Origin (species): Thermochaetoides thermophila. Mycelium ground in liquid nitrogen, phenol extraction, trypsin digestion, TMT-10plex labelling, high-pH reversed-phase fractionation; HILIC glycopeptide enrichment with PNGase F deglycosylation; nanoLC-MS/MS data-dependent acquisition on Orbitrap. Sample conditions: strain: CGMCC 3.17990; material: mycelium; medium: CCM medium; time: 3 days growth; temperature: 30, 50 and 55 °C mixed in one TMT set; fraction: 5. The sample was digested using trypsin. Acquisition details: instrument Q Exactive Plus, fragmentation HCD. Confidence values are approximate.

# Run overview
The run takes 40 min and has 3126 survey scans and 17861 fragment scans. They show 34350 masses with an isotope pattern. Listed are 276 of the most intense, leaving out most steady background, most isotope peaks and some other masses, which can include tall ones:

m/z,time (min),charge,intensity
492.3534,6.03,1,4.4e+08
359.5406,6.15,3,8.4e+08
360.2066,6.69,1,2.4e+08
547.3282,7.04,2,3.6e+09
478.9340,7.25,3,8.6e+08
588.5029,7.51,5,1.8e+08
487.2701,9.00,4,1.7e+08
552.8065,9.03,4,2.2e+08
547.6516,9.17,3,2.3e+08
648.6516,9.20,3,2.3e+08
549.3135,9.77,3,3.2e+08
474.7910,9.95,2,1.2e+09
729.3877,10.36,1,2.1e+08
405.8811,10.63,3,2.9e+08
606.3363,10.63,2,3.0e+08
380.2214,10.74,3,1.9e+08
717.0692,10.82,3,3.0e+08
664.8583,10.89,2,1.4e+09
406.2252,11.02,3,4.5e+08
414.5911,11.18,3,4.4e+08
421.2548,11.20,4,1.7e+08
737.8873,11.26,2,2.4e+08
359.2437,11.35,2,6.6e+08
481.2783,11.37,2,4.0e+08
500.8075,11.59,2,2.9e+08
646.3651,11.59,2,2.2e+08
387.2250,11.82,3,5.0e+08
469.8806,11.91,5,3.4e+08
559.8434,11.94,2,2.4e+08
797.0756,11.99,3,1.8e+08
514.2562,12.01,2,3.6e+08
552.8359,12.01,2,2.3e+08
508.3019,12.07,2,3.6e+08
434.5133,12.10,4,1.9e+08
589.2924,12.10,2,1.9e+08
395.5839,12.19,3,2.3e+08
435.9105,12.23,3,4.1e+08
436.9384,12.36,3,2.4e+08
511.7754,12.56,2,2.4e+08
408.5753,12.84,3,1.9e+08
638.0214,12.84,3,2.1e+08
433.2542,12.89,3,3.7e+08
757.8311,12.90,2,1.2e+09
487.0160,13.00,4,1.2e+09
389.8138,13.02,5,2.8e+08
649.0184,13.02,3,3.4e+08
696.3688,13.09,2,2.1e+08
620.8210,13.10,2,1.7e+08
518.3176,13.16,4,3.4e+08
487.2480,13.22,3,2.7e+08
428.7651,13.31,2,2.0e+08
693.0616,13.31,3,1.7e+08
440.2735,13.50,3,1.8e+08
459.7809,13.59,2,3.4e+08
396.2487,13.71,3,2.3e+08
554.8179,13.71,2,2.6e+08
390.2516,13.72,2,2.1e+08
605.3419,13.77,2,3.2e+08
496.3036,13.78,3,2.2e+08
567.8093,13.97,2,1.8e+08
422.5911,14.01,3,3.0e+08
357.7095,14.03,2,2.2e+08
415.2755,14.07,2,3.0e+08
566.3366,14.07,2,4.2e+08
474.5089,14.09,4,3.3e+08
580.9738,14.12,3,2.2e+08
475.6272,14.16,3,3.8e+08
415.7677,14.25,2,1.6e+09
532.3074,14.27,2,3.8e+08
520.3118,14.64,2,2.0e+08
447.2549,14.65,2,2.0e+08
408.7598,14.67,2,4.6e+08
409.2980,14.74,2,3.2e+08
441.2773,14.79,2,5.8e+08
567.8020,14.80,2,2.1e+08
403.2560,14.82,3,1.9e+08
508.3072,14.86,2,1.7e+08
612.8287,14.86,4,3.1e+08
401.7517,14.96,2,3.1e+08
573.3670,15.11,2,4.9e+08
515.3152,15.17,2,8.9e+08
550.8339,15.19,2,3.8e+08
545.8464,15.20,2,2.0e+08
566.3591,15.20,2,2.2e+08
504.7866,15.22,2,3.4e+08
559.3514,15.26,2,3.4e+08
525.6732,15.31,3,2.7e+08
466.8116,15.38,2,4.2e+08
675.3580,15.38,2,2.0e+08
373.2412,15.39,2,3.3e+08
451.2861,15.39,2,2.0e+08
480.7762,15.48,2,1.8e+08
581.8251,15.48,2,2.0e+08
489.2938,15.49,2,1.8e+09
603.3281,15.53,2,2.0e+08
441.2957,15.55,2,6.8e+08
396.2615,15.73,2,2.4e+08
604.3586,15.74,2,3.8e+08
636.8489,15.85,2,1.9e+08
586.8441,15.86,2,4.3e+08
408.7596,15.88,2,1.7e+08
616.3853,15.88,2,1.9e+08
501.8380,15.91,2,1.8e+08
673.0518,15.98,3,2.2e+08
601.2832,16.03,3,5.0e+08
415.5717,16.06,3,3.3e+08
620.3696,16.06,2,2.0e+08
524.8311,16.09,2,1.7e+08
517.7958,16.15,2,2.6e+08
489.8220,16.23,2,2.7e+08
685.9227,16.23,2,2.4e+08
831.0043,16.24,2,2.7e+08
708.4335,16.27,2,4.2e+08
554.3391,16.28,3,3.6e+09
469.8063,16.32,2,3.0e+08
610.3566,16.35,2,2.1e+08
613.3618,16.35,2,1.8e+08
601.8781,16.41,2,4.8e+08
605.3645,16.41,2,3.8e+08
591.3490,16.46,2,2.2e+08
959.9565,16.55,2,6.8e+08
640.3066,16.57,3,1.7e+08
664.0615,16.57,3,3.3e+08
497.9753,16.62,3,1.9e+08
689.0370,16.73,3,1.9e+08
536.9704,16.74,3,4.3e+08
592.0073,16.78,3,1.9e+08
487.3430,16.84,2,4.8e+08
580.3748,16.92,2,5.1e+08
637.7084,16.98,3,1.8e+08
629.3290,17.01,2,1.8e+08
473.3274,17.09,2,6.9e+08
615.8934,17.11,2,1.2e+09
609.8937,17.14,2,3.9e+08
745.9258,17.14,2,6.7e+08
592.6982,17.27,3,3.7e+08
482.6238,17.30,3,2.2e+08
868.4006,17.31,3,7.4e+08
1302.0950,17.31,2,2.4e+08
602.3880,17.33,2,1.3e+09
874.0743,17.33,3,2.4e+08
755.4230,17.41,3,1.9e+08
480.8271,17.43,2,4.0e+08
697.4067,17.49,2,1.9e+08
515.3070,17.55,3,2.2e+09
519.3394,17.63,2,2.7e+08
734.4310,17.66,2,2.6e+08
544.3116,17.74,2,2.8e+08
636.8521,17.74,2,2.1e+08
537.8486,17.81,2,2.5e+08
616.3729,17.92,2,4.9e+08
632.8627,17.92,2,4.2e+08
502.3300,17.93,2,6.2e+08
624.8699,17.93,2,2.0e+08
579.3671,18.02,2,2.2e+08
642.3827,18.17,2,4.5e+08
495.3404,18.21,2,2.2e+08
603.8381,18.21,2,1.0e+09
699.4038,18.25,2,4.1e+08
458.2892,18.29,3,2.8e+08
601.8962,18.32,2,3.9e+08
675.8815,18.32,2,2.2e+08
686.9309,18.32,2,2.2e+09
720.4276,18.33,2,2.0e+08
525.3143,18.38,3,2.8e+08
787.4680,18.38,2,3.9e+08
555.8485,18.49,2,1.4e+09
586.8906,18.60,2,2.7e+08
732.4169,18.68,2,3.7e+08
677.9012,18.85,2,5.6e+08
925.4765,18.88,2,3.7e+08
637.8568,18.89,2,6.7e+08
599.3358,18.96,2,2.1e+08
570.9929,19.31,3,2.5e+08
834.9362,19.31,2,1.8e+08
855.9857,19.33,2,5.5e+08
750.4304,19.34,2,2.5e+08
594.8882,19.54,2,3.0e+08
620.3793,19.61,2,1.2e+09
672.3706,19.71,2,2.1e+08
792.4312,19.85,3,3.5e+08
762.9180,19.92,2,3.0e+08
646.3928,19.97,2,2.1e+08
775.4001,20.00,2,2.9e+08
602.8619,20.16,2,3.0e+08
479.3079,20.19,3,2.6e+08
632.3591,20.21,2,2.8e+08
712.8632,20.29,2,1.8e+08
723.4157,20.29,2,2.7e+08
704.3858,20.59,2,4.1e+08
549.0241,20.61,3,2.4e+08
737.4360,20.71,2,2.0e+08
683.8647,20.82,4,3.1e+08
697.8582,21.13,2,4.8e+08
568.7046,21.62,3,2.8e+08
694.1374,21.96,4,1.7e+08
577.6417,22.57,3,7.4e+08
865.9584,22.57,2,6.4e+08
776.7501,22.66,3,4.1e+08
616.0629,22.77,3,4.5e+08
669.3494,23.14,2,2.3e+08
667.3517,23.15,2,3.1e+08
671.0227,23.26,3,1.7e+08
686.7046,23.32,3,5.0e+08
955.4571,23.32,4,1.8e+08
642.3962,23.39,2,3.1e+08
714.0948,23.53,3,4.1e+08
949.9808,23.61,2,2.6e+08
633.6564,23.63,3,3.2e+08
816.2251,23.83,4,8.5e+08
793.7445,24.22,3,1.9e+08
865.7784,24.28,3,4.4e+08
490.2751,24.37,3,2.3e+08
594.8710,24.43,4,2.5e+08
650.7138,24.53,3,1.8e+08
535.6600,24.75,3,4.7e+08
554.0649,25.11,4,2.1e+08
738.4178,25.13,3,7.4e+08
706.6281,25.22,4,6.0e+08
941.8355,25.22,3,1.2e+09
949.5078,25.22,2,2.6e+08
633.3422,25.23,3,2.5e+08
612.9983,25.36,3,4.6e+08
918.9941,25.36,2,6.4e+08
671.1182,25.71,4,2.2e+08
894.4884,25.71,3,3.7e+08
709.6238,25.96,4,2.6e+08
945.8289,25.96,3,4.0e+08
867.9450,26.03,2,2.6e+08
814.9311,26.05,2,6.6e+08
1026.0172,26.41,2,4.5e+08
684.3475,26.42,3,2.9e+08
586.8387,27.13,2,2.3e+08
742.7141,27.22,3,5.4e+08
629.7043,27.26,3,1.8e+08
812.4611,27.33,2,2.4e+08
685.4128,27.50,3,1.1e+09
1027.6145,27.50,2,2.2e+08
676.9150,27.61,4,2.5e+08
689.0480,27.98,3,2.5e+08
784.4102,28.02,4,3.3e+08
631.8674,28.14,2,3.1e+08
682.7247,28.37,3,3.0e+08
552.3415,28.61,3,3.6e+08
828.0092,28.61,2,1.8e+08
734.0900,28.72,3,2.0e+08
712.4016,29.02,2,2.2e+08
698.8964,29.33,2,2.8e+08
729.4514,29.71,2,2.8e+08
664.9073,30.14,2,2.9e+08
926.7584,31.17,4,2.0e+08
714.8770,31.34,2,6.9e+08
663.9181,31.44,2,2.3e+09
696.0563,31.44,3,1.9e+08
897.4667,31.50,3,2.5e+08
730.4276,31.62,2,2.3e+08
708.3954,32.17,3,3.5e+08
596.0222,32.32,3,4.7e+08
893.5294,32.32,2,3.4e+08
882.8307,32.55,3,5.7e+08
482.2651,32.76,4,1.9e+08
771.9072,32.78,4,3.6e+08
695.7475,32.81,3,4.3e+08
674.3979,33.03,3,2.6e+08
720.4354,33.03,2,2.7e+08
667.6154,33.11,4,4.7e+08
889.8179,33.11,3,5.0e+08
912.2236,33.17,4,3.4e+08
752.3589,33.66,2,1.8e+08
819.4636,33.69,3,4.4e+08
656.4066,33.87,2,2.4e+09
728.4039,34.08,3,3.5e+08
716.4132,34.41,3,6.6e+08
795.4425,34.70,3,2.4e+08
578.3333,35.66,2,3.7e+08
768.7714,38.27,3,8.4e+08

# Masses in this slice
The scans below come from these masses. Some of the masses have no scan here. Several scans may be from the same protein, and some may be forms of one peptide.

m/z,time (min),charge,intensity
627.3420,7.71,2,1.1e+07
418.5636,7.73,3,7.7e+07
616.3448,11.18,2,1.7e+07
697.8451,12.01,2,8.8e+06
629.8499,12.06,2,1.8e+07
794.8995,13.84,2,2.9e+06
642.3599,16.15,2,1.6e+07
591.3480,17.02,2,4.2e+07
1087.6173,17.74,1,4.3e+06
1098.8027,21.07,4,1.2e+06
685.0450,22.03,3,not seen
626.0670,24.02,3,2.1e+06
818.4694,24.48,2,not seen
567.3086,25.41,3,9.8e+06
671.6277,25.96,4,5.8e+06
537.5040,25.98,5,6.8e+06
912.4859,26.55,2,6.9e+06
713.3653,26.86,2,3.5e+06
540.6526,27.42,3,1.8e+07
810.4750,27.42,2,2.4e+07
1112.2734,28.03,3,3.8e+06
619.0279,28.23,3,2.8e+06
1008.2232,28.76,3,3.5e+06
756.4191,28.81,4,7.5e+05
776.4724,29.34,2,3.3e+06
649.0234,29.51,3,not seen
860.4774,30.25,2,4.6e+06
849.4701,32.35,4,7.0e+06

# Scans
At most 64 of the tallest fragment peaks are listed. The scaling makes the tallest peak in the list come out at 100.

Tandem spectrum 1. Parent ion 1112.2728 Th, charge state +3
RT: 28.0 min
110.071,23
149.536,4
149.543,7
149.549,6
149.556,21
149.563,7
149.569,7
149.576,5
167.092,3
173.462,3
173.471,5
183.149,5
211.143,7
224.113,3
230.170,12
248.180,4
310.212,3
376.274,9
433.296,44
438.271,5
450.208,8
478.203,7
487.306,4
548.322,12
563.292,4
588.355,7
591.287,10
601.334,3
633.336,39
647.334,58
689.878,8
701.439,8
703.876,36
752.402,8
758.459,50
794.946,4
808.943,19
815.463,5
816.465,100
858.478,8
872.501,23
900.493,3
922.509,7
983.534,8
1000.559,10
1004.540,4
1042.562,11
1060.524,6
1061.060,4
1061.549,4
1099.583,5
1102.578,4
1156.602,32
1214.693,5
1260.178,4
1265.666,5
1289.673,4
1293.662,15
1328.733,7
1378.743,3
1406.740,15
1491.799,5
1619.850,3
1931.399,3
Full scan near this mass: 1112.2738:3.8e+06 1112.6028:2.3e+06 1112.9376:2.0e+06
Best candidate: [TMT6plex]-GTVTLDPEGGHLPIVQYNTLQNPIDGK[TMT6plex]
Assignment confidence: firm
Alternatives: none in contention
What each peak is: Imm-H = 110.071, LP-CO internal = 183.149, LP internal = 211.143, whole tag = 230.170, PIV internal = 310.212, y(1) = 376.274, y(2) = 433.296, PIVQ internal = 438.271, PEGGH internal = 478.203, b(3) = 487.306, y(3) = 548.322, b(4) = 588.355, PEGGHL internal = 591.287, PIVQY internal = 601.334, b(11)²⁺ = 647.334, b(5) = 701.439, b(12)²⁺ = 703.876, b(13)²⁺ = 752.402, y(5) = 758.459, b(14)²⁺ = 808.943, b(6) = 816.465, b(15)²⁺ = 858.478, y(6) = 872.501, b(16)²⁺ = 922.509, y(7)-NH3 = 983.534, y(7) = 1000.559, b(8) = 1042.562, b(18)²⁺ = 1061.060, b(9) = 1099.583, b(19)-H2O²⁺ = 1102.578, b(10) = 1156.602, y(9) = 1214.693, y(21)²⁺ = 1260.178, a(11) = 1265.666, b(11) = 1293.662, y(10) = 1328.733, a(12) = 1378.743, b(12) = 1406.740, y(11) = 1491.799, y(12) = 1619.850

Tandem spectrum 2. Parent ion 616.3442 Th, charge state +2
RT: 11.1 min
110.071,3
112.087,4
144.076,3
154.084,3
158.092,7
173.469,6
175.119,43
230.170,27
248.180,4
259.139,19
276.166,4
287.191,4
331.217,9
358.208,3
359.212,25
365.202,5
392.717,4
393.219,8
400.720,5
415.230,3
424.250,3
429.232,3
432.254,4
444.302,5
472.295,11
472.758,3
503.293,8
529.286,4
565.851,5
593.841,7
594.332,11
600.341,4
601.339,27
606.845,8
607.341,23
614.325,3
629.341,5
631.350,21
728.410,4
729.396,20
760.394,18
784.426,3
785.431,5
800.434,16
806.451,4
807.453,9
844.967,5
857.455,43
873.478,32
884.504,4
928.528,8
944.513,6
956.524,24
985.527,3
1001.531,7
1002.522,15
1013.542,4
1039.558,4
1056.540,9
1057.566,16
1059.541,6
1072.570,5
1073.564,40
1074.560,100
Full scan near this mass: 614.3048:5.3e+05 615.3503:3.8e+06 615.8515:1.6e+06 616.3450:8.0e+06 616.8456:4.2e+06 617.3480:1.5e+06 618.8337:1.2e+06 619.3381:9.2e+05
Best candidate: [TMT6plex]-EIEQAGVTR
Assignment confidence: firm
Alternatives: none in contention
What each peak is: Imm-R-NH3 = 112.087, y(1)-NH3 = 158.092, y(1) = 175.119, whole tag = 230.170, y(2)-NH3 = 259.139, y(2) = 276.166, a(1) = 331.217, y(3)-NH3 = 358.208, b(1) = 359.212, y(4)-NH3 = 415.230, y(4) = 432.254, a(2) = 444.302, b(2) = 472.295, y(5) = 503.293, b(3) = 601.339, p-H2O²⁺ = 607.341, y(6)-NH3 = 614.325, y(6) = 631.350, b(4) = 729.396, y(7) = 760.394, b(5) = 800.434, b(6) = 857.455, y(8) = 873.478, a(7) = 928.528, b(7) = 956.524, b(8)-H2O = 1039.558, b(8) = 1057.566

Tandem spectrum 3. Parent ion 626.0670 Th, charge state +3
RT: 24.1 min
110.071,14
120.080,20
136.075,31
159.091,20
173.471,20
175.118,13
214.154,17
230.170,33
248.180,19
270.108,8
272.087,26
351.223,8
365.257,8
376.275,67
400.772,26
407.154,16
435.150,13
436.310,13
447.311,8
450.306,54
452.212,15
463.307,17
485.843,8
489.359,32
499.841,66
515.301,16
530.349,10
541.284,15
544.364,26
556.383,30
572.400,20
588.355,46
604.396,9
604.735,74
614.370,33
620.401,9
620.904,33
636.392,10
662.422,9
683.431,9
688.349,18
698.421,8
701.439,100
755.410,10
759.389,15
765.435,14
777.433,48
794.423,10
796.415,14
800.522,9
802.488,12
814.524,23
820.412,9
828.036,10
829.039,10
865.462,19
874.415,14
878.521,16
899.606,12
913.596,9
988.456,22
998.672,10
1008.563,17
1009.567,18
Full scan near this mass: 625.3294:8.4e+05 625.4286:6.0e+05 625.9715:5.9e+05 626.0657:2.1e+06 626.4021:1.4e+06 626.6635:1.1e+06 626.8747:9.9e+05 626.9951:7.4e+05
Best candidate: [TMT6plex]-K[TMT6plex]AAAVVLEM[Oxidation]IK[TMT6plex]
Assignment confidence: firm
Alternatives: none in contention
What each peak is: whole tag = 230.170, b(3)²⁺ = 365.257, y(1) = 376.275, b(4)²⁺ = 400.772, b(5)²⁺ = 450.306, y(2) = 489.359, b(6)²⁺ = 499.841, b(7)²⁺ = 556.383, y(3)-CH4SO = 572.400, p-CH4SO³⁺ = 604.735, b(8)²⁺ = 620.904, y(3) = 636.392, y(4)-CH4SO = 701.439, y(4) = 765.435, y(5)-CH4SO = 814.524, y(5) = 878.521, b(5) = 899.606, y(6)-CH4SO = 913.596, b(6) = 998.672
Apparently also in the isolation window: [TMT6plex]-LGDVYINDAFGTAHR (3+), giving y(1) = 175.118, b(3) = 515.301, y(5) = 541.284, b(4) = 614.370, y(6) = 688.349, y(7) = 759.389, b(5) = 777.433, y(8) = 874.415, y(9) = 988.456

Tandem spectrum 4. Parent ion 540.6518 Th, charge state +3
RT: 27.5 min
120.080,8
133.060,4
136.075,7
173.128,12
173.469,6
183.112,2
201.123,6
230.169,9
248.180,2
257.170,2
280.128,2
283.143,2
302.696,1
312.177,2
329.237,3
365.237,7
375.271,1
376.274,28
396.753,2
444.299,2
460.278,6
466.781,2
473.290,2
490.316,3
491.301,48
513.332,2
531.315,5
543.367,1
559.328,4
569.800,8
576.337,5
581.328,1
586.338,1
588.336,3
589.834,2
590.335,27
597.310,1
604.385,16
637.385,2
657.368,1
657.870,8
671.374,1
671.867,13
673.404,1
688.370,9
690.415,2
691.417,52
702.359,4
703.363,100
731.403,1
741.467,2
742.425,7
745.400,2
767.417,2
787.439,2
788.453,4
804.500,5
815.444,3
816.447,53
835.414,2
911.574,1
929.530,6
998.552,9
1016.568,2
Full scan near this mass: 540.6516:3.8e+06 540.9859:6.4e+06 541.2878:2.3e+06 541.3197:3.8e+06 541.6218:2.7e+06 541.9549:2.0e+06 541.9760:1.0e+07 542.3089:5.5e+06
Best candidate: [TMT6plex]-VMAGDIISIDK[TMT6plex]
Assignment confidence: firm
Alternatives: none in contention
What each peak is: IS-CO internal = 173.128, IS-H2O internal = 183.112, IS internal = 201.123, whole tag = 230.169, y(3)²⁺ = 302.696, b(1) = 329.237, y(1) = 376.274, b(2) = 460.278, y(2)-H2O = 473.290, y(2) = 491.301, b(3) = 531.315, b(4) = 588.336, y(3) = 604.385, y(4)-H2O = 673.404, y(4) = 691.417, b(5) = 703.363, a(6) = 788.453, y(5) = 804.500, b(6) = 816.447, b(7) = 929.530, b(8)-H2O = 998.552, b(8) = 1016.568

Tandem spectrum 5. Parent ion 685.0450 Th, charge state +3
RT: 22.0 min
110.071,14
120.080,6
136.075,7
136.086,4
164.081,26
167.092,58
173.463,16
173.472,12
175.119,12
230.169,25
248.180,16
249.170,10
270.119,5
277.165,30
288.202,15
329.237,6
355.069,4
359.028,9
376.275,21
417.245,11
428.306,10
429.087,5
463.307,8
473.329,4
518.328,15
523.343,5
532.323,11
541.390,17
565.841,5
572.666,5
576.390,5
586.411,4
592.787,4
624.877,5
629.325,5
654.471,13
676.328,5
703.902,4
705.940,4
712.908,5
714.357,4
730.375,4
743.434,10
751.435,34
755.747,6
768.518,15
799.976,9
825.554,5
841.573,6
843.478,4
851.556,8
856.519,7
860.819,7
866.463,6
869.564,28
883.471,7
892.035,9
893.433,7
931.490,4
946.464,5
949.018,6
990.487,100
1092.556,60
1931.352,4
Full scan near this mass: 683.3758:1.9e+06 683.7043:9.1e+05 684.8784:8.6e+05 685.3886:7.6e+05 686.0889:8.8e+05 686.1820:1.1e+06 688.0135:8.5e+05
Best candidate: [TMT6plex]-VVIINTH[Carbamidomethyl]PYTPDELR
Assignment confidence: good
Alternatives: none in contention
What each peak is: Imm-H = 110.071, Imm-Y = 136.075, y(1) = 175.119, whole tag = 230.169, y(2) = 288.202, b(1) = 329.237, y(3) = 417.245, b(2) = 428.306, b(7)²⁺ = 532.323, b(3) = 541.390, y(9)²⁺ = 592.787, y(5) = 629.325, b(4) = 654.471, b(10)-H2O²⁺ = 703.902, b(10)²⁺ = 712.908, y(6) = 730.375, b(5) = 768.518, a(6) = 841.573, b(6)-H2O = 851.556, b(6) = 869.564, b(13)²⁺ = 883.471, y(7) = 893.433, b(14)-NH3²⁺ = 931.490, y(8) = 990.487

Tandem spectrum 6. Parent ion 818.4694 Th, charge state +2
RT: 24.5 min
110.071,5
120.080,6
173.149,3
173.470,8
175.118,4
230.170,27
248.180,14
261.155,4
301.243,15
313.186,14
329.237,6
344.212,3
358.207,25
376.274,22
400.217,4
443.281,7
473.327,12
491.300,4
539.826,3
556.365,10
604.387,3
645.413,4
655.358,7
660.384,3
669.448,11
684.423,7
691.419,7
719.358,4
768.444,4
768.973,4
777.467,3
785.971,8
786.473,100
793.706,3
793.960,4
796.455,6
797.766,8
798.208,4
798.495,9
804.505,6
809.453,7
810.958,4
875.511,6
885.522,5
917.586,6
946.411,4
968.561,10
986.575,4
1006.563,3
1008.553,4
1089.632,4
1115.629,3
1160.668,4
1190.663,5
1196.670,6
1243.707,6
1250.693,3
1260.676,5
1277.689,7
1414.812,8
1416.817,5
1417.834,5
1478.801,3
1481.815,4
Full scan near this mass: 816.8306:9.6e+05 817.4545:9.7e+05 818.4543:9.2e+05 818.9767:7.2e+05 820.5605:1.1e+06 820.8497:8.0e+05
Compared with scan 4, the neutral mass is about 15.99 Da heavier. Shared peaks include that scan's b(1), y(1), y(2), y(3), y(4) and y(5). Shifted by that mass: scan 4's b(5) to 719.358.
Best candidate: [TMT6plex]-VM[Oxidation]AGDIISIDK[TMT6plex]
Assignment confidence: firm
Alternatives: none in contention
What each peak is: whole tag = 230.170, a(1) = 301.243, b(1) = 329.237, y(1) = 376.274, y(2) = 491.300, y(3) = 604.387, b(5)-CH4SO = 655.358, y(4) = 691.419, b(5) = 719.358, b(6)-CH4SO = 768.444, p-CH4SO²⁺ = 786.473, y(5) = 804.505, y(6) = 917.586, b(8)-CH4SO = 968.561, y(8) = 1089.632, y(9) = 1160.668, b(10)-CH4SO = 1196.670, y(10)-CH4SO = 1243.707, b(10) = 1260.676

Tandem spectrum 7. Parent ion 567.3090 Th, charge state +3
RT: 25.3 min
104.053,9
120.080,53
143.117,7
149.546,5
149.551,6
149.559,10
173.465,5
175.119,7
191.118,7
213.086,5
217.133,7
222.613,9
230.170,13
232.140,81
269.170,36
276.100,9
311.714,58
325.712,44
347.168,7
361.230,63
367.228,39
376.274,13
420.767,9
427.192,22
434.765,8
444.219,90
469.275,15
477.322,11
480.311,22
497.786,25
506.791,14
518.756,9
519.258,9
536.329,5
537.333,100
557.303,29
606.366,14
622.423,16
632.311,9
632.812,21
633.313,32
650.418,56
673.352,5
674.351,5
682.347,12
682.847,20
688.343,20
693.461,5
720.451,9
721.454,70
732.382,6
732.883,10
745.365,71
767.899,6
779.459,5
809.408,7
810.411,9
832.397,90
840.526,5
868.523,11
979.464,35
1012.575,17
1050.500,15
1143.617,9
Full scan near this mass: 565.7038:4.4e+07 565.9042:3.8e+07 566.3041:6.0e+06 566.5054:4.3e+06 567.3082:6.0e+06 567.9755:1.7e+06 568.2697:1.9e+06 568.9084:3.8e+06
Best candidate: [TMT6plex]-HIGIAFSGMIPDGR
Assignment confidence: firm
Alternatives: none in contention
What each peak is: Imm-M = 104.053, Imm-F = 120.080, y(1) = 175.119, PD internal = 213.086, y(4)²⁺ = 222.613, whole tag = 230.170, y(2) = 232.140, b(3)²⁺ = 269.170, SGM internal = 276.100, b(4)²⁺ = 325.712, y(3) = 347.168, b(5)²⁺ = 361.230, b(1) = 367.228, y(4)-NH3 = 427.192, b(6)²⁺ = 434.765, y(4) = 444.219, b(7)-H2O²⁺ = 469.275, b(2) = 480.311, b(8)-H2O²⁺ = 497.786, b(8)²⁺ = 506.791, b(3) = 537.333, y(5) = 557.303, a(4) = 622.423, b(4) = 650.418, y(6) = 688.343, a(5) = 693.461, b(5) = 721.454, y(7) = 745.365, y(8) = 832.397, a(6) = 840.526, b(6) = 868.523, y(9) = 979.464, b(8) = 1012.575, y(10) = 1050.500, b(9) = 1143.617

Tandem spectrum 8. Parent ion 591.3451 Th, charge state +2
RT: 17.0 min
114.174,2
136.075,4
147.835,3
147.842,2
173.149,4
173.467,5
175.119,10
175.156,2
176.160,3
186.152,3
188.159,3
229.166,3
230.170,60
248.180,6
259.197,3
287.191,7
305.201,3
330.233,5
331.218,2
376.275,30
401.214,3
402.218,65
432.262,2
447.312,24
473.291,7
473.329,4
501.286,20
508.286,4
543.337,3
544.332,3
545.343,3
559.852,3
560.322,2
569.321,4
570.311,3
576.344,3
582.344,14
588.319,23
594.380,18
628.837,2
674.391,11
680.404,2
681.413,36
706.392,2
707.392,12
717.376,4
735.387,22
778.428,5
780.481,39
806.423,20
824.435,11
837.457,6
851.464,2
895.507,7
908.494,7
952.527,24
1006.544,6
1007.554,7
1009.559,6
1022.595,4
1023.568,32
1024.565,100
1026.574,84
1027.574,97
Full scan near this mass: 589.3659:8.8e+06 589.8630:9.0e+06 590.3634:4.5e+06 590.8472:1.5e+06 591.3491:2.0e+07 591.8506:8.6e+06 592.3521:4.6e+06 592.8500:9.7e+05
Best candidate: [TMT6plex]-GDVSFAK[TMT6plex]
Assignment confidence: good
Alternatives: none in contention
What each peak is: whole tag = 230.170, a(1) = 259.197, b(1) = 287.191, y(1) = 376.275, b(2) = 402.218, y(2) = 447.312, a(3) = 473.291, b(3) = 501.286, a(4) = 560.322, b(4)-H2O = 570.311, p-H2O²⁺ = 582.344, b(4) = 588.319, y(3) = 594.380, y(4) = 681.413, a(5) = 707.392, b(5)-H2O = 717.376, b(5) = 735.387, a(6) = 778.428, y(5) = 780.481, b(6) = 806.423, y(6) = 895.507
Apparently also in the isolation window: [TMT6plex]-TTLEYAVR (2+), giving y(1) = 175.119, b(2) = 432.262, y(4) = 508.286, b(4) = 674.391, b(5) = 837.457, y(7) = 851.464, b(6) = 908.494, b(7) = 1007.554

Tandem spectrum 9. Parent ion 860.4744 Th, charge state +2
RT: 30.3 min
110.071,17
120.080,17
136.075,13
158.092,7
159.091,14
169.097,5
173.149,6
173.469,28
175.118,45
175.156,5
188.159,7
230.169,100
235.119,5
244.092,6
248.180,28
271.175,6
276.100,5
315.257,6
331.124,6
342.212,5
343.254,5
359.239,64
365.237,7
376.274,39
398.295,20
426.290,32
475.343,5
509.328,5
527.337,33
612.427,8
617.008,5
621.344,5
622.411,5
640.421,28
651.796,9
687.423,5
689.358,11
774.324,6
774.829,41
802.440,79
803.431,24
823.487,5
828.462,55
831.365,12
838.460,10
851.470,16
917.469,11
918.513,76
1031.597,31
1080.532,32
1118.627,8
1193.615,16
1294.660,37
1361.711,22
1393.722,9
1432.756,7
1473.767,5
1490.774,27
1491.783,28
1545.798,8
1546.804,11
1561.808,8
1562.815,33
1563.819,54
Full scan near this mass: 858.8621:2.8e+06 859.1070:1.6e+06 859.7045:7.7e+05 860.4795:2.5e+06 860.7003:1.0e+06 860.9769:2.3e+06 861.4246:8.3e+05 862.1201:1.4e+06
Best candidate: [TMT6plex]-PVTIYDISQDALR
Assignment confidence: firm
Alternatives: none in contention
What each peak is: Imm-Y = 136.075, y(1)-NH3 = 158.092, y(1) = 175.118, whole tag = 230.169, QD internal = 244.092, y(2)-NH3 = 271.175, SQD internal = 331.124, y(3)-NH3 = 342.212, y(3) = 359.239, a(2) = 398.295, b(2) = 426.290, b(3)-H2O = 509.328, b(3) = 527.337, a(4) = 612.427, b(4)-H2O = 622.411, b(4) = 640.421, y(6) = 689.358, y(7) = 802.440, p-H2O²⁺ = 851.470, y(8) = 917.469, b(6) = 918.513, b(7) = 1031.597, y(9) = 1080.532, b(8) = 1118.627, y(10) = 1193.615, y(11) = 1294.660, b(10) = 1361.711, y(12) = 1393.722, b(11) = 1432.756

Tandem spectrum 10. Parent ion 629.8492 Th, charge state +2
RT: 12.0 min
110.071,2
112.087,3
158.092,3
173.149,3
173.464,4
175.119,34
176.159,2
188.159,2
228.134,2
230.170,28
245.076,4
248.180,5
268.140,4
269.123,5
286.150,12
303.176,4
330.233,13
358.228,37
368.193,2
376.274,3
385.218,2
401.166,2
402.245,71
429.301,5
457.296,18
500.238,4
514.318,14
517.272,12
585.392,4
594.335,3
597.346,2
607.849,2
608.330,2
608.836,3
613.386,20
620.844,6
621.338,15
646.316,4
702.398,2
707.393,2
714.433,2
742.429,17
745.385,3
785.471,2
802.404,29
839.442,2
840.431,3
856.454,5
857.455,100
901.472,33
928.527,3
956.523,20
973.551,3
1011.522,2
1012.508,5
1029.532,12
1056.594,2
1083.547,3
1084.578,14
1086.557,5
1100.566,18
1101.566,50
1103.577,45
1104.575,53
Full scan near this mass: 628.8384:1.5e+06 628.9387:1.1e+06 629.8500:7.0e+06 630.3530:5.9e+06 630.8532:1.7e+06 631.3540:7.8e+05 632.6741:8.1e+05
Best candidate: [TMT6plex]-QVGVEDVQR
Assignment confidence: firm
Alternatives: none in contention
What each peak is: Imm-R-NH3 = 112.087, y(1)-NH3 = 158.092, y(1) = 175.119, VQ internal = 228.134, whole tag = 230.170, ED internal = 245.076, y(2)-NH3 = 286.150, y(2) = 303.176, a(1) = 330.233, b(1) = 358.228, y(3)-NH3 = 385.218, GVED internal = 401.166, y(3) = 402.245, a(2) = 429.301, b(2) = 457.296, b(3) = 514.318, y(4) = 517.272, a(4) = 585.392, b(4) = 613.386, p-H2O²⁺ = 620.844, p-NH3²⁺ = 621.338, y(5) = 646.316, a(5) = 714.433, b(5) = 742.429, y(6) = 745.385, y(7) = 802.404, b(6)-H2O = 839.442, b(6)-NH3 = 840.431, b(6) = 857.455, y(8) = 901.472, a(7) = 928.527, b(7) = 956.523, a(8) = 1056.594, b(8) = 1084.578

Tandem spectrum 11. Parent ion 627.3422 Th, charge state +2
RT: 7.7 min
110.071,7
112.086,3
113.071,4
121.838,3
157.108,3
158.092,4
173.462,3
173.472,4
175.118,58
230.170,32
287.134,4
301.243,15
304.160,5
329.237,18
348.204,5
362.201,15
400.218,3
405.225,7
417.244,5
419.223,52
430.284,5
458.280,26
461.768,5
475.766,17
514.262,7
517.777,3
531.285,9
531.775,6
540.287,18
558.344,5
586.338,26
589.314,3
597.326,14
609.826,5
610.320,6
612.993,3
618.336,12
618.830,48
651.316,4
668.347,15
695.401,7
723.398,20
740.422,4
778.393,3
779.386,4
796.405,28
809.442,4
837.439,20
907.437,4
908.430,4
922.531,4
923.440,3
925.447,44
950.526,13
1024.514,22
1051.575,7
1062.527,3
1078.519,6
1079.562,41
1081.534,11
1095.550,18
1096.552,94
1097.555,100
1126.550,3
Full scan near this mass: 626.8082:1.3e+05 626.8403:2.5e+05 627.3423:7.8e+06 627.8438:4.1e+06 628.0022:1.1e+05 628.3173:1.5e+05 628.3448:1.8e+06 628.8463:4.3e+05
Best candidate: [TMT6plex]-VEQHNLER
Assignment confidence: firm
Alternatives: none in contention
What each peak is: Imm-H = 110.071, Imm-R-NH3 = 112.086, y(1)-H2O = 157.108, y(1)-NH3 = 158.092, y(1) = 175.118, whole tag = 230.170, y(2)-NH3 = 287.134, a(1) = 301.243, y(2) = 304.160, b(1) = 329.237, b(4)²⁺ = 362.201, y(3)-NH3 = 400.218, y(3) = 417.244, b(5)²⁺ = 419.223, a(2) = 430.284, b(2) = 458.280, b(6)²⁺ = 475.766, y(4)-NH3 = 514.262, y(4) = 531.285, b(7)-NH3²⁺ = 531.775, b(7)²⁺ = 540.287, a(3) = 558.344, b(3) = 586.338, p-H2O²⁺ = 618.336, p-NH3²⁺ = 618.830, y(5)-NH3 = 651.316, y(5) = 668.347, a(4) = 695.401, b(4) = 723.398, y(6)-H2O = 778.393, y(6) = 796.405, a(5) = 809.442, b(5) = 837.439, y(7)-H2O = 907.437, a(6) = 922.531, y(7) = 925.447, b(6) = 950.526, a(7) = 1051.575, b(7) = 1079.562

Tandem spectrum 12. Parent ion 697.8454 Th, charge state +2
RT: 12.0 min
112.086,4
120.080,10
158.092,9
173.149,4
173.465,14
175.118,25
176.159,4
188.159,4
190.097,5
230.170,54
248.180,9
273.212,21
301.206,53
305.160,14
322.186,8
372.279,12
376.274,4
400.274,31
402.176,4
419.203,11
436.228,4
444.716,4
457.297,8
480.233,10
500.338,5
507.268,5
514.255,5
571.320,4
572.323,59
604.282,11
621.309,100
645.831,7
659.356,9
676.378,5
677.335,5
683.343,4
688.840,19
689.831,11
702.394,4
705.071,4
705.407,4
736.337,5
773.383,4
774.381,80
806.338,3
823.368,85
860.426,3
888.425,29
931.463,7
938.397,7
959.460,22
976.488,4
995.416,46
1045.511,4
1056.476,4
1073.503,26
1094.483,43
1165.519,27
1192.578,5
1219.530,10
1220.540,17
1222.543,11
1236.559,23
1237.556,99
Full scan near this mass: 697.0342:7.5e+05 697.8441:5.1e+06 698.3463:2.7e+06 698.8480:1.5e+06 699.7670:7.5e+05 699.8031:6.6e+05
Best candidate: [TMT6plex]-AVGDSDNANFR
Assignment confidence: firm
Alternatives: none in contention
What each peak is: Imm-R-NH3 = 112.086, Imm-F = 120.080, y(1)-NH3 = 158.092, y(1) = 175.118, whole tag = 230.170, a(1) = 273.212, b(1) = 301.206, y(2)-NH3 = 305.160, y(2) = 322.186, a(2) = 372.279, b(2) = 400.274, y(3)-NH3 = 419.203, y(3) = 436.228, b(3) = 457.297, y(4) = 507.268, b(4) = 572.323, y(5)-NH3 = 604.282, y(5) = 621.309, b(5) = 659.356, p-H2O²⁺ = 688.840, y(6) = 736.337, b(6) = 774.381, y(7)-NH3 = 806.338, y(7) = 823.368, a(7) = 860.426, b(7) = 888.425, a(8) = 931.463, y(8) = 938.397, b(8) = 959.460, y(9) = 995.416, a(9) = 1045.511, b(9)-NH3 = 1056.476, b(9) = 1073.503, y(10) = 1094.483

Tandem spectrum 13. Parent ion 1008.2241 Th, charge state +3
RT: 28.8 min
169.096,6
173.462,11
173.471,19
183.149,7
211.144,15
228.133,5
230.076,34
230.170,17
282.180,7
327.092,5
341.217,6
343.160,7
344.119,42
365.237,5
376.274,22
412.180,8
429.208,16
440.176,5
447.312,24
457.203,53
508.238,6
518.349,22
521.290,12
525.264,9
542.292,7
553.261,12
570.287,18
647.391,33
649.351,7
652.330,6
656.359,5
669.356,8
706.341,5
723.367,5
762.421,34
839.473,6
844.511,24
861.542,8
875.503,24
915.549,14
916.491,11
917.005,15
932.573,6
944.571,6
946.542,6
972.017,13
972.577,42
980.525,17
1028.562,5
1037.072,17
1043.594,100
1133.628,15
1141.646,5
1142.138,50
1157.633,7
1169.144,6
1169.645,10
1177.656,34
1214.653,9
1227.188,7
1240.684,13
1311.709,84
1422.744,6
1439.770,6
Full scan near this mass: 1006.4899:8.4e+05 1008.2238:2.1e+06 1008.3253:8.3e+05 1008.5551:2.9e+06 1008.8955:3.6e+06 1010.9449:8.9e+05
Best candidate: [TMT6plex]-NDNLLVAPLIQYQPGNPALDEAAK[TMT6plex]
Assignment confidence: firm
Alternatives: none in contention
What each peak is: whole tag = 230.170, APL internal = 282.180, NLL internal = 341.217, DNL internal = 343.160, y(1) = 376.274, y(2) = 447.312, y(3) = 518.349, y(4) = 647.391, y(11)²⁺ = 656.359, y(5) = 762.421, y(6) = 875.503, y(7) = 946.542, y(8) = 1043.594, y(9) = 1157.633, y(20)²⁺ = 1169.144, y(20)²⁺ M+1 = 1169.645, y(10) = 1214.653, y(11) = 1311.709, y(12)-NH3 = 1422.744, y(12) = 1439.770

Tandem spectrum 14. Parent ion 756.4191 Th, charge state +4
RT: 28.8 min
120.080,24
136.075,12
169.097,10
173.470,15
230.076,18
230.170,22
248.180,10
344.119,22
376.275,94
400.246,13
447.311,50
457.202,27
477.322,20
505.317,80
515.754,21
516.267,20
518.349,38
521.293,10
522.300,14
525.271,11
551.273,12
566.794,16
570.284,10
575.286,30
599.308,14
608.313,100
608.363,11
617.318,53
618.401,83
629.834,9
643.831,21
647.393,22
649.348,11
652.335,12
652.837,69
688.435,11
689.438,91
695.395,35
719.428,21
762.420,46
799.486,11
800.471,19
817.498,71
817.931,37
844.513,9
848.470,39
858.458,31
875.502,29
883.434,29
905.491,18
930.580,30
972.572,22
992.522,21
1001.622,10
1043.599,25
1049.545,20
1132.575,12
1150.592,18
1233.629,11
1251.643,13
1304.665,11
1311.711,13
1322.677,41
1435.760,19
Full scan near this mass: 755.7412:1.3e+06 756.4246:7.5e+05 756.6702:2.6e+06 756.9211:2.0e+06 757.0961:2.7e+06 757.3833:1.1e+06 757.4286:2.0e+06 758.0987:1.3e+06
Same neutral mass as scan 13, in a different charge state and at about the same time. Shared peaks include that scan's y(1), y(2), y(3), y(4), y(5), y(6), y(8) and y(11).
Best candidate: [TMT6plex]-NDNLLVAPLIQYQPGNPALDEAAK[TMT6plex]
Assignment confidence: good
Alternatives: none in contention
What each peak is: Imm-Y = 136.075, whole tag = 230.170, y(1) = 376.275, y(2) = 447.311, y(3) = 518.349, y(8)²⁺ = 522.300, y(4) = 647.393, y(5) = 762.420, y(6) = 875.502, y(8) = 1043.599, y(11) = 1311.711

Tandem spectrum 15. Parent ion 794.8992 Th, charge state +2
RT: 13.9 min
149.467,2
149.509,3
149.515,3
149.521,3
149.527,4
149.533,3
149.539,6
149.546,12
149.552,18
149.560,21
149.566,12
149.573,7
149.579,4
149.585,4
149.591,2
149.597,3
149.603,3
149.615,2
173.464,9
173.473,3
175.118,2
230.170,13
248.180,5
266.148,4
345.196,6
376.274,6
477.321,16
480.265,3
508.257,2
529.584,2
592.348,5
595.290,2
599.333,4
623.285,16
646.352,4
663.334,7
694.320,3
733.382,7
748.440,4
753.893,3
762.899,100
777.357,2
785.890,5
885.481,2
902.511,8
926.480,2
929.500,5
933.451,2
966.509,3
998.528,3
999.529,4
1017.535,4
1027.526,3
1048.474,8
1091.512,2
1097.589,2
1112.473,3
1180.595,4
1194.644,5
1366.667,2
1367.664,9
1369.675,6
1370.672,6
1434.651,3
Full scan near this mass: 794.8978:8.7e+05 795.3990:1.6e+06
Best candidate: [TMT6plex]-DYDAM[Oxidation]GVDTK[TMT6plex]
Assignment confidence: firm
Alternatives: none in contention
What each peak is: whole tag = 230.170, b(1) = 345.196, y(1) = 376.274, y(2) = 477.321, a(2) = 480.265, b(2) = 508.257, y(3) = 592.348, a(3) = 595.290, b(3) = 623.285, b(4) = 694.320, y(5) = 748.440, p-CH4SO²⁺ = 762.899, b(5)-CH4SO = 777.357, p-H2O²⁺ = 785.890, y(7)-CH4SO = 902.511, b(7)-CH4SO = 933.451, y(7) = 966.509, y(8)-CH4SO = 1017.535, b(8)-CH4SO = 1048.474, b(8) = 1112.473, y(9)-CH4SO = 1180.595

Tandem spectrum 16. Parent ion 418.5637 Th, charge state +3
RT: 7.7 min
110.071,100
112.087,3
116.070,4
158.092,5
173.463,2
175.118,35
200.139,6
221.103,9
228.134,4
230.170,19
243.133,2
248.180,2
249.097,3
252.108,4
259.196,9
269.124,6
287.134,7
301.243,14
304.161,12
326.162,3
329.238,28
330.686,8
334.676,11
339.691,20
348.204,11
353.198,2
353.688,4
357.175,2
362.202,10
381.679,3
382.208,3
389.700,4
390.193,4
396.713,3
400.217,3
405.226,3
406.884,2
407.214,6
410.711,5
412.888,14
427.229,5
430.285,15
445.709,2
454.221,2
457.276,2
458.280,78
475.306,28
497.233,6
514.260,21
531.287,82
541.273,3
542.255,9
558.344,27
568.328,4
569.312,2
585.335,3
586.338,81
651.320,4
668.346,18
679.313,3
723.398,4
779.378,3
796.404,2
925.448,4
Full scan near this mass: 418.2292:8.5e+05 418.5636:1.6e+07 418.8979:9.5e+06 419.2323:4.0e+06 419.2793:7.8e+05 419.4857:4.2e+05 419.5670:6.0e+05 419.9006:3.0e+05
Same neutral mass as scan 11, at another charge and at about the same time. Recurring here: that scan's b(4), b(4)²⁺, y(1), y(2), y(4), y(5), y(6) and y(7).
Best candidate: [TMT6plex]-VEQHNLER
Assignment confidence: firm
Alternatives: none in contention
What each peak is: Imm-H = 110.071, Imm-R-NH3 = 112.087, y(1)-NH3 = 158.092, y(1) = 175.118, NL-CO internal = 200.139, NL internal = 228.134, whole tag = 230.170, LE internal = 243.133, HN internal = 252.108, y(2)-NH3 = 287.134, a(1) = 301.243, y(2) = 304.161, y(5)-NH3²⁺ = 326.162, b(1) = 329.238, y(5)²⁺ = 334.676, b(4)-H2O²⁺ = 353.198, b(4)-NH3²⁺ = 353.688, NLE internal = 357.175, b(4)²⁺ = 362.202, y(6)-H2O²⁺ = 389.700, y(6)-NH3²⁺ = 390.193, y(3)-NH3 = 400.217, b(5)-NH3²⁺ = 410.711, p-NH3³⁺ = 412.888, a(2) = 430.285, y(7)-H2O²⁺ = 454.221, b(2) = 458.280, y(4)-NH3 = 514.260, y(4) = 531.287, a(3) = 558.344, b(3)-H2O = 568.328, b(3)-NH3 = 569.312, b(3) = 586.338, y(5)-NH3 = 651.320, y(5) = 668.346, b(4) = 723.398, y(6)-NH3 = 779.378, y(6) = 796.404, y(7) = 925.448

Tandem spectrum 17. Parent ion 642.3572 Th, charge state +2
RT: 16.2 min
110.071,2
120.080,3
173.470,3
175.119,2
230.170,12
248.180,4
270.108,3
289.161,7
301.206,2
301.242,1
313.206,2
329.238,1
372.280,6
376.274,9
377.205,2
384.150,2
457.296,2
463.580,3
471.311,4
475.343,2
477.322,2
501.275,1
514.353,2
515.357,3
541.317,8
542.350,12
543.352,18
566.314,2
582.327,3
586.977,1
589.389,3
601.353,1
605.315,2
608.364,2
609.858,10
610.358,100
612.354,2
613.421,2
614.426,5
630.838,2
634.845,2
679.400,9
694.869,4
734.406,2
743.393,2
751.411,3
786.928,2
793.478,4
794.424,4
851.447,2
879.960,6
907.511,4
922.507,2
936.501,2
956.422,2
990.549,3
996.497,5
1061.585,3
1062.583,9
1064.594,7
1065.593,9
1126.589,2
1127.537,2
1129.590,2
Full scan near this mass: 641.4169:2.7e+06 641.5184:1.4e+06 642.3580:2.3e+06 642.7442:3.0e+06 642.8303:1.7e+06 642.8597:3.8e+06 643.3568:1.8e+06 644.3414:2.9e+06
Best candidate: [TMT6plex]-M[Oxidation]IDAMTK[TMT6plex]
Assignment confidence: good
Alternatives: none in contention
What each peak is: whole tag = 230.170, y(1) = 376.274, b(1) = 377.205, y(2) = 477.322, b(3)-CH4SO = 541.317, b(3) = 605.315, y(3) = 608.364, p-CH4SO²⁺ = 610.358, b(4)-CH4SO = 612.354, y(4) = 679.400, b(5)-CH4SO = 743.393, y(5) = 794.424, y(6) = 907.511

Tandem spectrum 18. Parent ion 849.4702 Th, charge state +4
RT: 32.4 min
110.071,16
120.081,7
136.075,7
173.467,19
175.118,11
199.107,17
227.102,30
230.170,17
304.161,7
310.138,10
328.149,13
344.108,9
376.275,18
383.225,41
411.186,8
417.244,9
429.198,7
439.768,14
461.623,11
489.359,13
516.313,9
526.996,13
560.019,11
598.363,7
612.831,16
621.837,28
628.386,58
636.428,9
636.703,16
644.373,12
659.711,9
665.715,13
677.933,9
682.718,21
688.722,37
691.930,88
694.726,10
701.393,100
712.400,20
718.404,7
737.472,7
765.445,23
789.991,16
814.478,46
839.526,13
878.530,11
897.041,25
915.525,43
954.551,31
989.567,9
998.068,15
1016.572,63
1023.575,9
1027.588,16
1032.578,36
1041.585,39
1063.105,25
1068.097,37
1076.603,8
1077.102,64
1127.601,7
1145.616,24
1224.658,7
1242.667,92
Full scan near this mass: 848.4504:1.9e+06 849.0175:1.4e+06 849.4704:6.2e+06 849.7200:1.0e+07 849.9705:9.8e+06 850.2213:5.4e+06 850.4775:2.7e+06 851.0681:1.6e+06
Best candidate: [TMT6plex]-GLLDHIFK[TMT6plex]PVVDDSSAPETTLGQVLER
Assignment confidence: firm
Alternatives: none in contention
What each peak is: Imm-H = 110.071, Imm-F = 120.081, y(1) = 175.118, PE-CO internal = 199.107, PE internal = 227.102, whole tag = 230.170, y(2) = 304.161, PET-H2O internal = 310.138, PET internal = 328.149, b(5)²⁺ = 383.225, y(3) = 417.244, VVDD internal = 429.198, b(6)²⁺ = 439.768, b(8)³⁺ = 461.623, y(4) = 516.313, b(10)³⁺ = 526.996, b(11)³⁺ = 560.019, b(12)³⁺ = 598.363, y(11)-H2O²⁺ = 612.831, y(11)²⁺ = 621.837, b(4) = 628.386, b(13)³⁺ = 636.703, y(5) = 644.373, b(14)³⁺ = 665.715, b(8)²⁺ = 691.930, b(15)³⁺ = 694.726, y(6) = 701.393, b(16)³⁺ = 718.404, b(5) = 765.445, b(10)²⁺ = 789.991, y(7) = 814.478, b(11)²⁺ = 839.526, b(6) = 878.530, b(12)²⁺ = 897.041, y(8) = 915.525, b(13)²⁺ = 954.551, b(14)²⁺ = 998.068, y(9) = 1016.572, b(15)-H2O²⁺ = 1032.578, b(15)²⁺ = 1041.585, b(16)-H2O²⁺ = 1068.097, b(16)²⁺ = 1077.102, y(10)-H2O = 1127.601, y(10) = 1145.616, y(11)-H2O = 1224.658, y(11) = 1242.667

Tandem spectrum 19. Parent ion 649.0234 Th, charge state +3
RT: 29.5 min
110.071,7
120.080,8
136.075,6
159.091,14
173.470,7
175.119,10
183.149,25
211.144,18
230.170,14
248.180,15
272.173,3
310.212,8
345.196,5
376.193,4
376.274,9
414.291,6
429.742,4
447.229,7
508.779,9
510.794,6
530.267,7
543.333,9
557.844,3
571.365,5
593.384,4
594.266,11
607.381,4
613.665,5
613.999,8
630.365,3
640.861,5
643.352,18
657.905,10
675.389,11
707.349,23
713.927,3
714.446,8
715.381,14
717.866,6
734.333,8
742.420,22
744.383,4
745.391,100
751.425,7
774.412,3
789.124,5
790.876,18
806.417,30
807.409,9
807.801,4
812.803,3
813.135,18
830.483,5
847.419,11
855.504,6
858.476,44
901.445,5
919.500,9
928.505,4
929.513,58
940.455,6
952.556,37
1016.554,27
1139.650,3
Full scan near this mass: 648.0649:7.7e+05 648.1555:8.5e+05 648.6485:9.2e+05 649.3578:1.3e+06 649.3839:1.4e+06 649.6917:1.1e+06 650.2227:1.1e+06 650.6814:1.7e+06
Best candidate: [TMT6plex]-ALESDLAPIVIM[Oxidation]ASNR
Assignment confidence: firm
Alternatives: none in contention
What each peak is: y(1) = 175.119, PI-CO internal = 183.149, PI internal = 211.144, whole tag = 230.170, PIV internal = 310.212, y(3) = 376.193, b(2) = 414.291, y(4) = 447.229, y(9)²⁺ = 508.779, y(5)-CH4SO = 530.267, b(3) = 543.333, y(5) = 594.266, b(4) = 630.365, p-NH3³⁺ = 643.352, y(6) = 707.349, y(7)-CH4SO = 742.420, b(5) = 745.391, y(7) = 806.417, a(6) = 830.483, y(8)-CH4SO = 855.504, b(6) = 858.476, y(8) = 919.500, b(7) = 929.513, y(9)-CH4SO = 952.556, y(9) = 1016.554, b(9) = 1139.650

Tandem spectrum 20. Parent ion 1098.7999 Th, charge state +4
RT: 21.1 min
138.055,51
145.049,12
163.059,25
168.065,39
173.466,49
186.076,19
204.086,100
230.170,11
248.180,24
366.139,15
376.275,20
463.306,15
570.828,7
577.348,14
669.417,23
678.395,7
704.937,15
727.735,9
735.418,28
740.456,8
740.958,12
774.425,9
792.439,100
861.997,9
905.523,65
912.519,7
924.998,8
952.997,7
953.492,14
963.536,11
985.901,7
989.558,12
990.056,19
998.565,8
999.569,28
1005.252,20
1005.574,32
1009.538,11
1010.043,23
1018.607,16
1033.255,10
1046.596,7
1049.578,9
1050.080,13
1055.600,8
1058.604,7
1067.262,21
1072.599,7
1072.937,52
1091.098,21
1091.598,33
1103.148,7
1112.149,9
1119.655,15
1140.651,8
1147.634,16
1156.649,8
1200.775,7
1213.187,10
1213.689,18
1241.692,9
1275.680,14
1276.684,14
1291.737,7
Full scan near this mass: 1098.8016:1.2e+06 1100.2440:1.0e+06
Best candidate: unknown

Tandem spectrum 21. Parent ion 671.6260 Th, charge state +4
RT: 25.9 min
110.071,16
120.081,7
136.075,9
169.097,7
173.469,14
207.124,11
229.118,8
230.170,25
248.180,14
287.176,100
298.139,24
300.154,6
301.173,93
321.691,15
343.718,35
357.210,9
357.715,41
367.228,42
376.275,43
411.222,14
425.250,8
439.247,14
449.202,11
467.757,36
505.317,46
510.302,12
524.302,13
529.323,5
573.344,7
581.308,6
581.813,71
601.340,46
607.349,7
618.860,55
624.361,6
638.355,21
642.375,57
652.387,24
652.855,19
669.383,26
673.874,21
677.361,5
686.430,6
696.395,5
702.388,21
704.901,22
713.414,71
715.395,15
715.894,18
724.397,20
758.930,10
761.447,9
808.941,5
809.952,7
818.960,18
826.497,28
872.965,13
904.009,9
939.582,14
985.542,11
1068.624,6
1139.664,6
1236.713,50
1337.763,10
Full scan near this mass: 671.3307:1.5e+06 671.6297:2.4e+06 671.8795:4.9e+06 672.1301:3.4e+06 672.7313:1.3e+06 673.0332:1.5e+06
Best candidate: [TMT6plex]-HPHIYGIDLATPAELIAHEK[TMT6plex]
Assignment confidence: firm
Alternatives: none in contention
What each peak is: Imm-H = 110.071, Imm-Y = 136.075, PA internal = 169.097, ID internal = 229.118, whole tag = 230.170, PAE internal = 298.139, DLA internal = 300.154, b(3)²⁺ = 301.173, y(3)²⁺ = 321.691, y(4)²⁺ = 357.210, b(4)²⁺ = 357.715, b(1) = 367.228, y(1) = 376.275, PAEL internal = 411.222, b(5)²⁺ = 439.247, YGID internal = 449.202, b(6)²⁺ = 467.757, y(2) = 505.317, b(7)²⁺ = 524.302, a(3) = 573.344, b(8)²⁺ = 581.813, b(3) = 601.340, y(9)²⁺ = 618.860, y(3)-H2O = 624.361, b(9)²⁺ = 638.355, y(3) = 642.375, y(10)²⁺ = 669.383, b(10)²⁺ = 673.874, y(11)²⁺ = 704.901, y(4) = 713.414, b(11)-H2O²⁺ = 715.395, b(11)-H2O²⁺ M+1 = 715.894, b(11)²⁺ = 724.397, y(12)²⁺ = 761.447, y(13)-H2O²⁺ = 809.952, y(13)²⁺ = 818.960, y(5) = 826.497, b(14)²⁺ = 872.965, y(15)²⁺ = 904.009, y(6) = 939.582, y(16)²⁺ = 985.542, y(7) = 1068.624, y(8) = 1139.664, y(9) = 1236.713, y(10) = 1337.763

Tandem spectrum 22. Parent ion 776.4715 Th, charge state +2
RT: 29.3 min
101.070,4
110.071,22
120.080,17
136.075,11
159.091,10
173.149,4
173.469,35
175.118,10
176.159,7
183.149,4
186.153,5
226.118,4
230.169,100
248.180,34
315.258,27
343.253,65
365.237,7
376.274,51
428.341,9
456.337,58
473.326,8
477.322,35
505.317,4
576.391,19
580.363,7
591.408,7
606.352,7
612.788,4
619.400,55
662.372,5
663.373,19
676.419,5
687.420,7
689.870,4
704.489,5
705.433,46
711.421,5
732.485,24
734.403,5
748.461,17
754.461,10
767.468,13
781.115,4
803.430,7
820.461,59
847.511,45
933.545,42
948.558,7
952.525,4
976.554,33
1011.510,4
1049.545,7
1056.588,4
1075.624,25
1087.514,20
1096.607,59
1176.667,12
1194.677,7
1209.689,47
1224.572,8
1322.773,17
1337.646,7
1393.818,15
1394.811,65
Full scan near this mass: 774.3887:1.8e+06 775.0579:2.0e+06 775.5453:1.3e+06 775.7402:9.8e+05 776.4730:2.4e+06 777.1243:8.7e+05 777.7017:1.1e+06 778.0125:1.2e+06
Best candidate: [TMT6plex]-LLYIDEVTK[TMT6plex]
Assignment confidence: firm
Alternatives: none in contention
What each peak is: Imm-Y = 136.075, whole tag = 230.169, a(1) = 315.258, b(1) = 343.253, y(1) = 376.274, a(2) = 428.341, b(2) = 456.337, y(2) = 477.322, y(3) = 576.391, a(3) = 591.408, b(3) = 619.400, y(4)-H2O = 687.420, a(4) = 704.489, y(4) = 705.433, b(4) = 732.485, p-H2O²⁺ = 767.468, y(5)-NH3 = 803.430, y(5) = 820.461, b(5) = 847.511, y(6) = 933.545, a(6) = 948.558, b(6) = 976.554, b(7) = 1075.624, y(7) = 1096.607, b(8) = 1176.667, y(8) = 1209.689

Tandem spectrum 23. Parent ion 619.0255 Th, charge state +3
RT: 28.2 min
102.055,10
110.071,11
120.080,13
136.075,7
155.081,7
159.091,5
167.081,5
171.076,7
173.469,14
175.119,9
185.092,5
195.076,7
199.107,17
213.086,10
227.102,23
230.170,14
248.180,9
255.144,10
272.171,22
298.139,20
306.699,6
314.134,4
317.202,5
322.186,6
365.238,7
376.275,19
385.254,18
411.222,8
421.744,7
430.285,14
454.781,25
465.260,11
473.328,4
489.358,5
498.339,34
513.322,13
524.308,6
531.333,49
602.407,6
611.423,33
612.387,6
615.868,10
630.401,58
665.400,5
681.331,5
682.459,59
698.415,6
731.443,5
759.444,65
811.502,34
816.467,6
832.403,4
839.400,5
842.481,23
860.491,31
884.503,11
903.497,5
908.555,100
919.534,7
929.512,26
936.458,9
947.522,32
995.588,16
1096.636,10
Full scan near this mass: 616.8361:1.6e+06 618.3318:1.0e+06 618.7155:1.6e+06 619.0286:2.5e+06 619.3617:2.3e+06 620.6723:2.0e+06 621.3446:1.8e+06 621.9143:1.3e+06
Best candidate: [TMT6plex]-SITVETSPEALIIPR
Assignment confidence: firm
Alternatives: none in contention
What each peak is: Imm-E = 102.055, SP-H2O internal = 167.081, y(1) = 175.119, SP internal = 185.092, PE-CO internal = 199.107, PE internal = 227.102, whole tag = 230.170, y(2)-NH3 = 255.144, y(2) = 272.171, PEA internal = 298.139, SPE internal = 314.134, b(1) = 317.202, y(3) = 385.254, PEAL internal = 411.222, b(2) = 430.285, y(8)²⁺ = 454.781, y(4) = 498.339, b(3)-H2O = 513.322, PEALI internal = 524.308, b(3) = 531.333, a(4) = 602.407, y(5) = 611.423, b(4)-H2O = 612.387, b(4) = 630.401, y(6) = 682.459, a(5) = 731.443, b(5) = 759.444, y(7) = 811.502, b(6)-H2O = 842.481, b(6) = 860.491, y(8) = 908.555, a(7) = 919.534, b(7)-H2O = 929.512, b(7) = 947.522, y(9) = 995.588, y(10) = 1096.636

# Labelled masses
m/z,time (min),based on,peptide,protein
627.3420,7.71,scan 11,[TMT6plex]-VEQHNLER,3-hydroxyacyl-CoA dehydrogenase-like protein (G0S6H4)
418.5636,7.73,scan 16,[TMT6plex]-VEQHNLER,3-hydroxyacyl-CoA dehydrogenase-like protein (G0S6H4)
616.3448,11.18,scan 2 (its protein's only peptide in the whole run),[TMT6plex]-EIEQAGVTR,AB hydrolase-1 domain-containing protein (G0S7U0) (rests on one peptide)
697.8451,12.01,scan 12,[TMT6plex]-AVGDSDNANFR,DNA damage-binding protein 1 (G0S7D9)
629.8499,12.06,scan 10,[TMT6plex]-QVGVEDVQR,RuvB-like helicase (G0RYC2)
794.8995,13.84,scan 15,[TMT6plex]-DYDAM[Oxidation]GVDTK[TMT6plex],RuvB-like helicase (G0RYC2)
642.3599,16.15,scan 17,[TMT6plex]-M[Oxidation]IDAMTK[TMT6plex],RuvB-like helicase (G0RYC2)
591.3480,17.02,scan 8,[TMT6plex]-GDVSFAK[TMT6plex],Putative mitochondrial outer membrane beta-barrel protein (G0S9N6)
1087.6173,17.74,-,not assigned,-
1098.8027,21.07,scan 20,not assigned,-
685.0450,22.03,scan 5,[TMT6plex]-VVIINTH[Carbamidomethyl]PYTPDELR,RuvB-like helicase (G0RYC2)
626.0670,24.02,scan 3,[TMT6plex]-K[TMT6plex]AAAVVLEM[Oxidation]IK[TMT6plex],RuvB-like helicase (G0RYC2)
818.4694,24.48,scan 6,[TMT6plex]-VM[Oxidation]AGDIISIDK[TMT6plex],RuvB-like helicase (G0RYC2)
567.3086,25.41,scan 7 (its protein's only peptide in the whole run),[TMT6plex]-HIGIAFSGMIPDGR,Proteasome subunit alpha type (G0SD84) (rests on one peptide)
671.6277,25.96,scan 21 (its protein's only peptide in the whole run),[TMT6plex]-HPHIYGIDLATPAELIAHEK[TMT6plex],Amidophosphoribosyltransferase (G0SE51) (rests on one peptide)
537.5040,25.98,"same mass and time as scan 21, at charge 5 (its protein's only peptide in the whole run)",[TMT6plex]-HPHIYGIDLATPAELIAHEK[TMT6plex],Amidophosphoribosyltransferase (G0SE51) (rests on one peptide)
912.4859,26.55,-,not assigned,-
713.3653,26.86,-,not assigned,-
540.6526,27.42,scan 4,[TMT6plex]-VMAGDIISIDK[TMT6plex],RuvB-like helicase (G0RYC2)
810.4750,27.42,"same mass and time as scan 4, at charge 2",[TMT6plex]-VMAGDIISIDK[TMT6plex],RuvB-like helicase (G0RYC2)
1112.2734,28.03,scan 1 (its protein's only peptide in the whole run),[TMT6plex]-GTVTLDPEGGHLPIVQYNTLQNPIDGK[TMT6plex],Glucose-methanol-choline oxidoreductase N-terminal domain-containing protein (G0S9V1) (rests on one peptide)
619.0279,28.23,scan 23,[TMT6plex]-SITVETSPEALIIPR,DNA damage-binding protein 1 (G0S7D9)
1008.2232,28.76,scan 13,[TMT6plex]-NDNLLVAPLIQYQPGNPALDEAAK[TMT6plex],Putative FAD binding protein (G0S9Q6)
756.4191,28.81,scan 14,[TMT6plex]-NDNLLVAPLIQYQPGNPALDEAAK[TMT6plex],Putative FAD binding protein (G0S9Q6)
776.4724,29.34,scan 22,[TMT6plex]-LLYIDEVTK[TMT6plex],DNA damage-binding protein 1 (G0S7D9)
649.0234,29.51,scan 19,[TMT6plex]-ALESDLAPIVIM[Oxidation]ASNR,RuvB-like helicase (G0RYC2)
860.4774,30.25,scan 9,[TMT6plex]-PVTIYDISQDALR,3-hydroxyacyl-CoA dehydrogenase-like protein (G0S6H4)
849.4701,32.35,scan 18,[TMT6plex]-GLLDHIFK[TMT6plex]PVVDDSSAPETTLGQVLER,Putative mitochondrial outer membrane beta-barrel protein (G0S9N6)

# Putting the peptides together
- Scans 3, 4, 5, 6, 10, 15, 17 and 19: 7 peptides of RuvB-like helicase (CTHT_0006170, G0RYC2, Chaetomium thermophilum). These scans cover residues 54-64, 177-183, 186-196, 213-222, 314-329, 353-367 and 419-427 of its 488 residues.
- Scans 8 and 18: 2 peptides of Putative mitochondrial outer membrane beta-barrel protein (CTHT_0046540, G0S9N6, Chaetomium thermophilum). These scans cover residues 61-87 and 306-312 of its 510 residues.
- Scans 9, 11 and 16: 2 peptides of 3-hydroxyacyl-CoA dehydrogenase-like protein (CTHT_0034930, G0S6H4, Chaetomium thermophilum). These scans cover residues 120-132 and 353-360 of its 418 residues.
- Scans 12, 22 and 23: 3 peptides of DNA damage-binding protein 1 (CTHT_0036510, G0S7D9, Chaetomium thermophilum). These scans cover residues 208-216, 979-993 and 1030-1040 of its 1100 residues.